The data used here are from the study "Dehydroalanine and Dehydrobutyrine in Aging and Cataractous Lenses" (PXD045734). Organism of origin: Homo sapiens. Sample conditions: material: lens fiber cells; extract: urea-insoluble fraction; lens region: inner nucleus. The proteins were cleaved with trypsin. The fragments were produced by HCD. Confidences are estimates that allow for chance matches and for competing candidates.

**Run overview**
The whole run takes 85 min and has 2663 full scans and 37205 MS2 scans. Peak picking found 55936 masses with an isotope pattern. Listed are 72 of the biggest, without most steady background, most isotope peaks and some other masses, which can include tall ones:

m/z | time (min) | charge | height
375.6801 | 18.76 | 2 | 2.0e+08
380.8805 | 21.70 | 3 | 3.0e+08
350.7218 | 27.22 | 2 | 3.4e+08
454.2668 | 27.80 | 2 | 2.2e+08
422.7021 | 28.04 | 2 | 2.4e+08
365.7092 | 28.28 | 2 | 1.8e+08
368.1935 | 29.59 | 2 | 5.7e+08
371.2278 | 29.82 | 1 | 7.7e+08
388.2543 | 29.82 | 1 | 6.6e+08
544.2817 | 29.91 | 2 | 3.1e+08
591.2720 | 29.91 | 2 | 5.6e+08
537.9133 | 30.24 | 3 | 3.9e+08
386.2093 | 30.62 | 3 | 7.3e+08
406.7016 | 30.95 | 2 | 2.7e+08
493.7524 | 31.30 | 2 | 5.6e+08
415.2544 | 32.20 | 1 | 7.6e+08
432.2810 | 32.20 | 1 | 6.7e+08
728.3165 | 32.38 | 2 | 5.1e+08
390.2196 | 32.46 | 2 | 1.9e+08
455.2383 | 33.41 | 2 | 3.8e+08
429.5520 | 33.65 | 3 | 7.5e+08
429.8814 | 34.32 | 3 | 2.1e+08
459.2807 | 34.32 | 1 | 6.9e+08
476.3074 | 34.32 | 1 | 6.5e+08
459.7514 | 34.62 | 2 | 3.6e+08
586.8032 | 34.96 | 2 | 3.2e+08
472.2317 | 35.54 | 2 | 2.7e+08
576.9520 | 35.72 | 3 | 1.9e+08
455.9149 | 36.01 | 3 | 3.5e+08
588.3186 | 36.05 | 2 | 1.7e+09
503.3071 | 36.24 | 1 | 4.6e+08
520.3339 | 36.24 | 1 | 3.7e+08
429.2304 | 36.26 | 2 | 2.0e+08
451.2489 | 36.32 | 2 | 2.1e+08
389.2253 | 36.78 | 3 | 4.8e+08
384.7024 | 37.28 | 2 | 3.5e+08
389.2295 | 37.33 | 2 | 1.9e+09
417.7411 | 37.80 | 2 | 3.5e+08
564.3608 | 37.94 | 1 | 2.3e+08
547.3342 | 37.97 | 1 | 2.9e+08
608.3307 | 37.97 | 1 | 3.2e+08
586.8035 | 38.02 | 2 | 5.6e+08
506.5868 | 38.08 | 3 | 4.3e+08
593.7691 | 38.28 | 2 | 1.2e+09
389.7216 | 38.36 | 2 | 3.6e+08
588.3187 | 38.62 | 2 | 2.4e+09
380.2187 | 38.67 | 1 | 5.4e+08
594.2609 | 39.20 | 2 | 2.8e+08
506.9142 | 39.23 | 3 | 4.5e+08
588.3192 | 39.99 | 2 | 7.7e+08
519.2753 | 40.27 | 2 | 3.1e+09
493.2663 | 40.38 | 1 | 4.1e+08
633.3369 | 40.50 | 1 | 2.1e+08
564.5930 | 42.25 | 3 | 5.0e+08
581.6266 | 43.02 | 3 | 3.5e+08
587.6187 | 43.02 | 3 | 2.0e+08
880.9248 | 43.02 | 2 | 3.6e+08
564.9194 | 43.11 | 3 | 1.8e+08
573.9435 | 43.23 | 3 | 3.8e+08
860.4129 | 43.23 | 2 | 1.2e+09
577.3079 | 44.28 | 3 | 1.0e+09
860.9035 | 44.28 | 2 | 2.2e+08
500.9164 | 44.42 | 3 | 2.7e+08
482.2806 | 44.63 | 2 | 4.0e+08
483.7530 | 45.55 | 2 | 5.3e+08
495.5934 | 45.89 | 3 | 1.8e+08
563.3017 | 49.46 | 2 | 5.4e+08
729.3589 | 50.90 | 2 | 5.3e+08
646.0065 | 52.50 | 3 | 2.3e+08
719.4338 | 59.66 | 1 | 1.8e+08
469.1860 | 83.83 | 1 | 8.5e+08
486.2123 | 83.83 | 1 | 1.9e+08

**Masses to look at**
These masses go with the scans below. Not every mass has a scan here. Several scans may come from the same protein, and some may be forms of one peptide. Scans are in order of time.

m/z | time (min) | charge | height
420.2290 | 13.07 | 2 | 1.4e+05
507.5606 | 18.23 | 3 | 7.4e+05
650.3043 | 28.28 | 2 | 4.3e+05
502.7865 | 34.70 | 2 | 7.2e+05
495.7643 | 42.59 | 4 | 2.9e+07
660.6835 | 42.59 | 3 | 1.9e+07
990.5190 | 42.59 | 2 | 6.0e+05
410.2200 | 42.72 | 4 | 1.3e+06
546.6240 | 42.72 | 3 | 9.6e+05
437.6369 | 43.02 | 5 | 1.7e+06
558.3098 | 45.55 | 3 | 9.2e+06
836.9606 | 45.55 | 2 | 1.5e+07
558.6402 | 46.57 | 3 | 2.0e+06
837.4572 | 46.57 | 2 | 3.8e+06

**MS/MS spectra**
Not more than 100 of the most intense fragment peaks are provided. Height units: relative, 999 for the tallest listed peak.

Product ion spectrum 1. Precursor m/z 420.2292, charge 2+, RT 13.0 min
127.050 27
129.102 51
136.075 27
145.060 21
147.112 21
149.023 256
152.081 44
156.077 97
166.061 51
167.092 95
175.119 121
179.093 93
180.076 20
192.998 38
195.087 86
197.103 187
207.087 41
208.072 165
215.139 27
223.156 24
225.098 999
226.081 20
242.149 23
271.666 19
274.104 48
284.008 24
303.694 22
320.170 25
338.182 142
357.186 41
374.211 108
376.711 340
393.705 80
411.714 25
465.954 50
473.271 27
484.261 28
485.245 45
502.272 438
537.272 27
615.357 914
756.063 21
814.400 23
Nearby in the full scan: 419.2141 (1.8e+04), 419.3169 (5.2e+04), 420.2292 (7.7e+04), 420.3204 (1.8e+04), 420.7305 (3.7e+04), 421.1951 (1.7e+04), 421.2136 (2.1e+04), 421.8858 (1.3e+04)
Peak annotations:
mz,ion
175.119,y(1)
197.103,a(2)
207.087,b(2)-H2O
225.098,b(2)
242.149,int. LQ
320.170,b(3)-H2O
338.182,b(3)
357.186,y(3)-NH3
374.211,y(3)
376.711,y(6)(2+)
411.714,prec-NH3(2+)
484.261,y(4)-H2O
485.245,y(4)-NH3
502.272,y(4)
537.272,b(5)
615.357,y(5)
Proposed sequence: SHLQAQR - 0.99
From: Filensin (BFSP1, Q12934)

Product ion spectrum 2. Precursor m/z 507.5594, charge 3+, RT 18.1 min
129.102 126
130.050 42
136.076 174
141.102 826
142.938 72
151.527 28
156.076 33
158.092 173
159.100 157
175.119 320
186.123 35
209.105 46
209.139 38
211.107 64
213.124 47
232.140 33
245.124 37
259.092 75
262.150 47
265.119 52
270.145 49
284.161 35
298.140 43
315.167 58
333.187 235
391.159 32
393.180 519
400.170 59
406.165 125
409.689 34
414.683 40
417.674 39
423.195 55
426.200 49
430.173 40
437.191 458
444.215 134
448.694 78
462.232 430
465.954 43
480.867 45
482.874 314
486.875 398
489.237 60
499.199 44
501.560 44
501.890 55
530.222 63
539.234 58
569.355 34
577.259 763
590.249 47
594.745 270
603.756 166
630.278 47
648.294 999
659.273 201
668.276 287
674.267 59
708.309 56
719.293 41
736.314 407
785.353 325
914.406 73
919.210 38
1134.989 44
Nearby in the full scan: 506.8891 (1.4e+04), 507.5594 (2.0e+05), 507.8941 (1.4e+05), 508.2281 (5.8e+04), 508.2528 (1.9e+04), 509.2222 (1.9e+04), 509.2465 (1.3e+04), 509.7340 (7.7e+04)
Peak annotations:
mz,ion
136.076,Y immonium
158.092,y(1)-NH3
175.119,y(1)
209.105,int. HA
245.124,y(2)-NH3
262.150,y(2)
298.140,b(2)-H2O
333.187,y(3)
393.180,y(7)(2+)
426.200,b(3)-H2O
430.173,int. YEH
437.191,b(6)(2+)
448.694,y(8)-H2O(2+)
462.232,y(4)
530.222,b(8)(2+)
539.234,y(9)(2+)
577.259,y(5)
590.249,b(4)-NH3
594.745,b(9)(2+)
630.278,y(6)-H2O
648.294,y(6)
659.273,y(11)-NH3(2+)
719.293,b(5)-NH3
736.314,b(5)
785.353,y(7)
Proposed sequence: K[Carboxymethyl]EQYEHADEASR - 0.40
From: Filensin (BFSP1, Q12934), if the peptide is right

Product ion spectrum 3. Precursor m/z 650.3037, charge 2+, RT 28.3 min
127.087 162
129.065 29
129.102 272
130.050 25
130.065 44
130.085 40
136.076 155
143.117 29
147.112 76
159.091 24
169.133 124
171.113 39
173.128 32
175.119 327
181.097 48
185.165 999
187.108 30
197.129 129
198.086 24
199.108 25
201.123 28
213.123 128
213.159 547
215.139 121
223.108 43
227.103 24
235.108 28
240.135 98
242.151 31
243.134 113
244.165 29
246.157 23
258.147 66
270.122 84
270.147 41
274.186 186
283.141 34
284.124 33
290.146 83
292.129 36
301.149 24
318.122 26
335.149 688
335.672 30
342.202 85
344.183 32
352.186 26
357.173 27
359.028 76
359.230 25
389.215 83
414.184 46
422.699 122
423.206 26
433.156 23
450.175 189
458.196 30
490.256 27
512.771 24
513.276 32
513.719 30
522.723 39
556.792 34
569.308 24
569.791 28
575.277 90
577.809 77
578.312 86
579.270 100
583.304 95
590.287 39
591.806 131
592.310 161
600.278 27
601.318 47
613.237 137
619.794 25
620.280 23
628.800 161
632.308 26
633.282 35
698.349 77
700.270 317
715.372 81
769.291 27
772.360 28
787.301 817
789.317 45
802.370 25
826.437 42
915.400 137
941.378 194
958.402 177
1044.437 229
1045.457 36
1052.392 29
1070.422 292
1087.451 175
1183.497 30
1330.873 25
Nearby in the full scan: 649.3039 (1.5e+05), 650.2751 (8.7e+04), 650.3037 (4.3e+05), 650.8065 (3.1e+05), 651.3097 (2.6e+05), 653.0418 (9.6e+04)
Peak annotations:
mz,ion
136.076,Y immonium
175.119,y(1)
185.165,a(2)
213.159,b(2)
215.139,int. LE-CO
243.134,int. LE
283.141,int. EK[Carbamyl]-H2O
301.149,int. EK[Carbamyl]
318.122,y(2)-NH3
335.149,y(2)
335.672,b(6)-NH3(2+)
342.202,b(3)
344.183,b(6)(2+)
450.175,y(3)
583.304,b(5)-NH3
613.237,y(4)
700.270,y(5)
769.291,y(6)-H2O
787.301,y(6)
941.378,y(7)-NH3
958.402,y(7)
1070.422,y(8)-NH3
1087.451,y(8)
1183.497,y(9)-NH3
Proposed sequence: VLEK[Carbamyl]SSYDC[Carbamidomethyl]R - 0.90
From: Filensin (BFSP1, Q12934)

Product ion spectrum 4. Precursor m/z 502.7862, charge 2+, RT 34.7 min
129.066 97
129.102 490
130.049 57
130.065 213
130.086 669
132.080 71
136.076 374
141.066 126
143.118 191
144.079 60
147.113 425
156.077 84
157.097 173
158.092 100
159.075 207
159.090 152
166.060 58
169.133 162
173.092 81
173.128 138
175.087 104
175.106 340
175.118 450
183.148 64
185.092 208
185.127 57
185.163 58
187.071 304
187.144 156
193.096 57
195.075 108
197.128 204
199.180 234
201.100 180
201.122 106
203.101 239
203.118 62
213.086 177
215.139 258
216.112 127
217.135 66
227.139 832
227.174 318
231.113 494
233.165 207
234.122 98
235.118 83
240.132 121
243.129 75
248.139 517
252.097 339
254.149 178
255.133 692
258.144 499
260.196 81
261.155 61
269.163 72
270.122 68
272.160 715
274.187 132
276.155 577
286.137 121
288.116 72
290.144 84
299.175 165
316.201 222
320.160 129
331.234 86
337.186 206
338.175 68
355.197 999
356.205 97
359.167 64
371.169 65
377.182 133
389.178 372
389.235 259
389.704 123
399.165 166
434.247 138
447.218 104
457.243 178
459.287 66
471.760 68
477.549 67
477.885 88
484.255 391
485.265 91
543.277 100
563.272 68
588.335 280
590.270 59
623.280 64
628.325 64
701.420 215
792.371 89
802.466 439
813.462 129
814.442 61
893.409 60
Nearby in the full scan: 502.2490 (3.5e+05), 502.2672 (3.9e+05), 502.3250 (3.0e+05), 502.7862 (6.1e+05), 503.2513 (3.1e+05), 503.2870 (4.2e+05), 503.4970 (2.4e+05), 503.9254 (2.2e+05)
Peak annotations:
mz,ion
129.102,y(1)-H2O
130.086,y(1)-NH3
147.113,y(1)
175.106,a(2)
185.092,b(2)-H2O
203.101,b(2)
260.196,y(2)
276.155,a(3)
286.137,b(3)-H2O
331.234,y(3)
459.287,y(4)
588.335,y(5)
701.420,y(6)
802.466,y(7)
Proposed sequence: TTTLEQAIK - 0.99
From: Filensin (BFSP1, Q12934)

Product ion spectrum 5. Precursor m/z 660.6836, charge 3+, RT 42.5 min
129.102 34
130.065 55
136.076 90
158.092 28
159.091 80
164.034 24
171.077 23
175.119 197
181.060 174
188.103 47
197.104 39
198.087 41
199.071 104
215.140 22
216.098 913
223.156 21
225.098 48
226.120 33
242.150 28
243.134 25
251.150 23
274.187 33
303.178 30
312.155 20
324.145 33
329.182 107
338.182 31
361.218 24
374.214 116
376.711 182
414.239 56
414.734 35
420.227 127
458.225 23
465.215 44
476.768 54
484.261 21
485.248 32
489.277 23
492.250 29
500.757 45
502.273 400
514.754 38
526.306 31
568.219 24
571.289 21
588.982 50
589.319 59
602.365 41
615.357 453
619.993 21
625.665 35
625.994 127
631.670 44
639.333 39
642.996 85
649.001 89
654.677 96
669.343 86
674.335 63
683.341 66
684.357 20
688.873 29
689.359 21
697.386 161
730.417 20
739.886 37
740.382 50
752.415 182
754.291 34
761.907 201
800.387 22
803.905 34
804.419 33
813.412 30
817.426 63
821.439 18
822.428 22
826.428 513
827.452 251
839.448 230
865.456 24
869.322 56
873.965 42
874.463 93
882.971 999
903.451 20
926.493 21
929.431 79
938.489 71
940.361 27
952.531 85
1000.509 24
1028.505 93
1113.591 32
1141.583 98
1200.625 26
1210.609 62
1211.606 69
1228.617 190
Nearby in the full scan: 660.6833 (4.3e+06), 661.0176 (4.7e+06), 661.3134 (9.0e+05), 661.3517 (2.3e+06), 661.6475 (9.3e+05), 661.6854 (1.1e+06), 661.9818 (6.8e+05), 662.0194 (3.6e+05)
Against scan 1, this peptide measures about 1140.59 Da heavier. The peaks in common include scan 1's y(1), y(3), y(4), y(5) and y(6)(2+).
Peak annotations:
mz,ion
158.092,y(1)-NH3
175.119,y(1)
188.103,a(2)
197.104,int. SH-CO
198.087,b(2)-H2O
199.071,b(2)-NH3
215.140,int. LE-CO
216.098,b(2)
223.156,int. HL-CO
225.098,int. SH
242.150,int. QL
243.134,int. LE
251.150,int. HL
303.178,y(2)
312.155,b(3)-NH3
329.182,b(3)
338.182,int. LSH
374.214,y(3)
376.711,y(6)(2+)
420.227,y(7)(2+)
458.225,b(4)
465.215,b(8)(2+)
476.768,y(8)(2+)
484.261,y(4)-H2O
485.248,y(4)-NH3
502.273,y(4)
514.754,b(9)(2+)
526.306,y(9)(2+)
588.982,y(15)(3+)
589.319,y(15)(3+) isotope
615.357,y(5)
631.670,y(16)(3+)
654.677,prec-H2O(3+)
674.335,b(12)-H2O(2+)
683.341,b(12)(2+)
688.873,y(12)-NH3(2+)
697.386,y(12)(2+)
739.886,b(13)(2+)
740.382,b(13)(2+) isotope
752.415,y(6)
761.907,y(13)(2+)
800.387,b(7)
803.905,b(14)(2+)
817.426,y(14)-H2O(2+)
821.439,y(7)-H2O
822.428,y(7)-NH3
826.428,y(14)(2+)
839.448,y(7)
873.965,y(15)-H2O(2+)
874.463,y(15)-NH3(2+)
882.971,y(15)(2+)
929.431,b(8)
938.489,y(16)-NH3(2+)
952.531,y(8)
1000.509,a(9)
1028.505,b(9)
1113.591,a(10)
1141.583,b(10)
1200.625,a(11)
1210.609,b(11)-H2O
1211.606,b(11)-H2O isotope
1228.617,b(11)
Proposed sequence: SQLEEGREVLSHLQAQR - 0.99
From: Filensin (BFSP1, Q12934)

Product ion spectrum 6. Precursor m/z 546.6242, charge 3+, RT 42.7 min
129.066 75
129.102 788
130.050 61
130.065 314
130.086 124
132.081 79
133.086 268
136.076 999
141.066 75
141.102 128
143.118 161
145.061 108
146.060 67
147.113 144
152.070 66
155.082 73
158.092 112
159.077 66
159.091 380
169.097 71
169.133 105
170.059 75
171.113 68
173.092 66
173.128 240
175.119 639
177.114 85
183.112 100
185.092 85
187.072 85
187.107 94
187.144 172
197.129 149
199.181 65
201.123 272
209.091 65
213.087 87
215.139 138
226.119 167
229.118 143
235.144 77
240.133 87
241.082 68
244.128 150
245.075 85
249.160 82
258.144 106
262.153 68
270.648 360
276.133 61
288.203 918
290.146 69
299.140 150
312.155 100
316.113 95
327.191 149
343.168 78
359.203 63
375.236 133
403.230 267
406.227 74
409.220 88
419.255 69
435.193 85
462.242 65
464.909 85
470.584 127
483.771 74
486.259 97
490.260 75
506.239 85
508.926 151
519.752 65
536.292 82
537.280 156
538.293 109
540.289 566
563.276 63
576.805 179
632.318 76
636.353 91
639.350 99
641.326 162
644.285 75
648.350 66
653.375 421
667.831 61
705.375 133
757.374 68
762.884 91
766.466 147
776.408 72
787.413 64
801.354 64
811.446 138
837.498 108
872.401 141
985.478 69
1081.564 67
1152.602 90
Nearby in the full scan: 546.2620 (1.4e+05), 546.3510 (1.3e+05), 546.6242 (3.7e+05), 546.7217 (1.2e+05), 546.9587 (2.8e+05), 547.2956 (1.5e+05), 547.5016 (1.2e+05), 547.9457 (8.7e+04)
Peak annotations:
mz,ion
158.092,y(1)-NH3
175.119,y(1)
201.123,a(2)
229.118,b(2)
270.648,y(4)(2+)
288.203,y(2)
316.113,int. EAD
327.191,y(5)(2+)
403.230,y(3)
419.255,y(7)(2+)
470.584,y(12)(3+)
483.771,y(8)(2+)
486.259,b(4)
508.926,y(13)(3+)
540.289,y(4)
576.805,y(10)(2+)
632.318,y(11)-H2O(2+)
636.353,y(5)-NH3
641.326,y(11)(2+)
653.375,y(5)
705.375,y(12)(2+)
762.884,y(13)(2+)
766.466,y(6)
801.354,b(7)
837.498,y(7)
872.401,b(8)
985.478,b(9)
1081.564,y(9)
1152.602,y(10)
Proposed sequence: LN[Deamidated]KEADEALLHN[Deamidated]LR - 0.99
From: Filensin (BFSP1, Q12934)

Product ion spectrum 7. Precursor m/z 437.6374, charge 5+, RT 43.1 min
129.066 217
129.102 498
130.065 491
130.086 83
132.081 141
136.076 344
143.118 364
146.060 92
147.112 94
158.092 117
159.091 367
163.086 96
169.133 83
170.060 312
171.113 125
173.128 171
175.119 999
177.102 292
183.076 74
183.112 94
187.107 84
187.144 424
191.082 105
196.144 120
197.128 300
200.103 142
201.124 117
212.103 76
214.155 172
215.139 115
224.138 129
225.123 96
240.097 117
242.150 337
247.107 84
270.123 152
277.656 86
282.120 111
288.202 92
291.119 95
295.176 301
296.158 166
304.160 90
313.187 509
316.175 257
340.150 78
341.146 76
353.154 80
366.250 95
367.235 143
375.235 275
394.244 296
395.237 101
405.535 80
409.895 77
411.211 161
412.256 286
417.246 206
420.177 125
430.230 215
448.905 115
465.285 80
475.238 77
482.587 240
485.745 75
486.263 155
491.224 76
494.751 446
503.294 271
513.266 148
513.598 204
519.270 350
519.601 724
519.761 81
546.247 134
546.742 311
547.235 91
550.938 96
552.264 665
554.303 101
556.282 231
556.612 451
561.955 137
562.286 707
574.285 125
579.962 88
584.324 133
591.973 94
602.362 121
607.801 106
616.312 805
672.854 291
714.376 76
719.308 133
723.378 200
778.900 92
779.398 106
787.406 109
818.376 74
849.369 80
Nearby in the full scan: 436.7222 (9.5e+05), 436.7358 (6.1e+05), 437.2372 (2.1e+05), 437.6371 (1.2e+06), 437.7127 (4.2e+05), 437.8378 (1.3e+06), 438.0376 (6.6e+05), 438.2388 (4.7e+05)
Peak annotations:
mz,ion
136.076,Y immonium
158.092,y(1)-NH3
175.119,y(1)
214.155,a(2)
224.138,b(2)-H2O
225.123,b(2)-NH3
242.150,b(2)
295.176,b(3)-H2O
296.158,b(3)-NH3
313.187,b(3)
316.175,y(4)(2+)
394.244,b(4)-H2O
411.211,y(9)(3+)
412.256,b(4)
430.230,y(6)(2+)
448.905,y(10)(3+)
465.285,b(5)-H2O
475.238,y(3)
482.587,y(11)(3+)
485.745,y(7)-H2O(2+)
494.751,y(7)(2+)
552.264,y(8)(2+)
607.801,y(9)-NH3(2+)
616.312,y(9)(2+)
672.854,y(10)(2+)
714.376,y(11)-H2O(2+)
723.378,y(11)(2+)
778.900,y(12)-NH3(2+)
779.398,y(12)-NH3(2+) isotope
787.406,y(12)(2+)
Proposed sequence: QLAVAQQTLKN[Deamidated]ELDRYHR - 0.99
From: Filensin (BFSP1, Q12934)

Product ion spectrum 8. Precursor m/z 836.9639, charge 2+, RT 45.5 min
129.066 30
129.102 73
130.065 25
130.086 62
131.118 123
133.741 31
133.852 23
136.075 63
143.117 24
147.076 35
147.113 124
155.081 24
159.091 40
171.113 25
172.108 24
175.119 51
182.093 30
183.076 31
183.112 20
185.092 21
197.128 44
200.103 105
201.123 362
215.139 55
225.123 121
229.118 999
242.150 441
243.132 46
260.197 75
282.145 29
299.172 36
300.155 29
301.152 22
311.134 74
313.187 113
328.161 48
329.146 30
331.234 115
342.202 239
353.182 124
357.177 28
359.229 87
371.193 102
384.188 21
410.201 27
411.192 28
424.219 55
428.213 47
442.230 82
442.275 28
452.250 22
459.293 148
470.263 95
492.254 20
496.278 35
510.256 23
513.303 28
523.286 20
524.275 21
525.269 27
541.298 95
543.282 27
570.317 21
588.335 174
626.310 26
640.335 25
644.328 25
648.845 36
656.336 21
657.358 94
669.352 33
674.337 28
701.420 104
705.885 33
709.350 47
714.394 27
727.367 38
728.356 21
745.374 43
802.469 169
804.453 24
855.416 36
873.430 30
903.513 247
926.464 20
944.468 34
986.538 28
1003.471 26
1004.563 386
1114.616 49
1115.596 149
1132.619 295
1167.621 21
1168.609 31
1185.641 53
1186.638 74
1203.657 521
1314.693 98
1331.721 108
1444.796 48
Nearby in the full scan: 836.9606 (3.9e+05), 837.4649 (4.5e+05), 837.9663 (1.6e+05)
Against scan 4, the neutral mass is about 668.36 Da heavier. The peaks in common include that scan's y(1), y(2), y(3), y(4), y(5), y(6) and y(7).
Peak annotations:
mz,ion
129.102,y(1)-H2O
130.086,y(1)-NH3
147.113,y(1)
172.108,int. QA-CO
197.128,int. TL-H2O
200.103,int. QA
201.123,a(2)
215.139,int. TL
225.123,int. EL-H2O
229.118,b(2)
242.150,int. LQ
243.132,int. EL
260.197,y(2)
301.152,int. AQT
311.134,int. EQA-H2O
313.187,int. LQA
328.161,int. QAQ
329.146,int. EQA
331.234,y(3)
342.202,b(3)
353.182,int. ELQ-H2O
371.193,int. ELQ
442.230,int. ELQA
452.250,b(4)-H2O
459.293,y(4)
470.263,b(4)
513.303,a(5)
523.286,b(5)-H2O
524.275,b(5)-NH3
541.298,b(5)
588.335,y(5)
657.358,y(12)-H2O(2+)
669.352,b(6)
701.420,y(6)
714.394,y(13)-NH3(2+)
802.469,y(7)
903.513,y(8)
1004.563,y(9)
1114.616,y(10)-H2O
1115.596,y(10)-NH3
1132.619,y(10)
1185.641,y(11)-H2O
1186.638,y(11)-NH3
1203.657,y(11)
1314.693,y(12)-NH3
1331.721,y(12)
1444.796,y(13)
Proposed sequence: VELQAQTTTLEQAIK - 0.99
From: Filensin (BFSP1, Q12934)

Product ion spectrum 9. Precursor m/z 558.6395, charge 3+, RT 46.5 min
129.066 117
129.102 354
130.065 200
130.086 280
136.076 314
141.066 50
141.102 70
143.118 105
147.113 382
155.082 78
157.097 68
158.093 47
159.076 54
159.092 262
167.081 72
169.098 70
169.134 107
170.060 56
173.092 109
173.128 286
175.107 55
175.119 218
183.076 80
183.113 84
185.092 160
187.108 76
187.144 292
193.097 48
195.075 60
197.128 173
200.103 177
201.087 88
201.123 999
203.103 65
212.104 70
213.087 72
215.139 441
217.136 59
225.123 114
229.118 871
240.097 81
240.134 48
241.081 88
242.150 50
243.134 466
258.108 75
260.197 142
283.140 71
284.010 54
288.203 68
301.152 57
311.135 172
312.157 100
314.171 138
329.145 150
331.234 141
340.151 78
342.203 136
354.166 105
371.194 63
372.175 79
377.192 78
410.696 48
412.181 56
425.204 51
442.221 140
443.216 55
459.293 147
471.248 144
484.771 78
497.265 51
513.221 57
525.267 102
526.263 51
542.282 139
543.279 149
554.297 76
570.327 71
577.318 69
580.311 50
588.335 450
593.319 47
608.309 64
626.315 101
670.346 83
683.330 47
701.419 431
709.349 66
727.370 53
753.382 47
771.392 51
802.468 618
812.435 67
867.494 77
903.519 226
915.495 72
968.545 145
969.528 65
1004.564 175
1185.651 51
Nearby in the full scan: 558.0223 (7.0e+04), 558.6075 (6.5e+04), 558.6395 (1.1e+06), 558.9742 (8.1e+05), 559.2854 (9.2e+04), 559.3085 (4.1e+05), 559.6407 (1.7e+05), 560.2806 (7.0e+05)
Against scan 8, this peptide measures about 0.98 Da heavier. Recurring here: that scan's y(2), y(3), y(4), y(5), y(6), y(7), y(8) and y(9). Moved by the same mass: that scan's b(4) to 471.248, b(5) to 542.282, b(6) to 670.346.
Peak annotations:
mz,ion
129.102,y(1)-H2O
130.086,y(1)-NH3
147.113,y(1)
201.123,a(2)
229.118,b(2)
260.197,y(2)
283.140,int. AQT-H2O
301.152,int. AQT
314.171,int. LQ[Deamidated]A
329.145,int. Q[Deamidated]AQ
331.234,y(3)
342.203,b(3)
354.166,int. ELQ[Deamidated]-H2O
371.194,int. LEQ
372.175,int. ELQ[Deamidated]
443.216,int. ELQ[Deamidated]A
459.293,y(4)
471.248,b(4)
542.282,b(5)
570.327,y(5)-H2O
588.335,y(5)
670.346,b(6)
701.419,y(6)
753.382,b(7)-H2O
771.392,b(7)
802.468,y(7)
903.519,y(8)
1004.564,y(9)
1185.651,y(11)-H2O
Proposed sequence: VELQ[Deamidated]AQTTTLEQAIK - 0.98
From: Filensin (BFSP1, Q12934)

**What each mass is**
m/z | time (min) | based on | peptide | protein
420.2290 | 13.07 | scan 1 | SHLQAQR | BFSP1
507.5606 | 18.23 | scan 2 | K[Carboxymethyl]EQYEHADEASR (only a guess) | BFSP1, if the peptide is right
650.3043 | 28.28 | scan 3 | VLEK[Carbamyl]SSYDC[Carbamidomethyl]R | BFSP1
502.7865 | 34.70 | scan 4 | TTTLEQAIK | BFSP1
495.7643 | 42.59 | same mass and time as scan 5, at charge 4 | SQLEEGREVLSHLQAQR | BFSP1
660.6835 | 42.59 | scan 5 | SQLEEGREVLSHLQAQR | BFSP1
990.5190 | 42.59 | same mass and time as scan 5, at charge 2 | SQLEEGREVLSHLQAQR | BFSP1
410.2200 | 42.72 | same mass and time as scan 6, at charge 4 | LN[Deamidated]KEADEALLHN[Deamidated]LR | BFSP1
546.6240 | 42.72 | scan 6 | LN[Deamidated]KEADEALLHN[Deamidated]LR | BFSP1
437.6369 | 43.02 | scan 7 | QLAVAQQTLKN[Deamidated]ELDRYHR | BFSP1
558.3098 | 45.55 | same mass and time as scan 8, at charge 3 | VELQAQTTTLEQAIK | BFSP1
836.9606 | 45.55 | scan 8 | VELQAQTTTLEQAIK | BFSP1
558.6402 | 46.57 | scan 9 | VELQ[Deamidated]AQTTTLEQAIK | BFSP1
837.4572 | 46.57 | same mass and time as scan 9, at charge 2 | VELQ[Deamidated]AQTTTLEQAIK | BFSP1

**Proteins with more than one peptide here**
- Scans 1, 3, 4, 5, 6, 7, 8 and 9: 7 peptides of Filensin (BFSP1, Q12934). These scans cover residues 144-157, 223-254 and 284-311 of its 665 residues. Scan 2 may belong here too.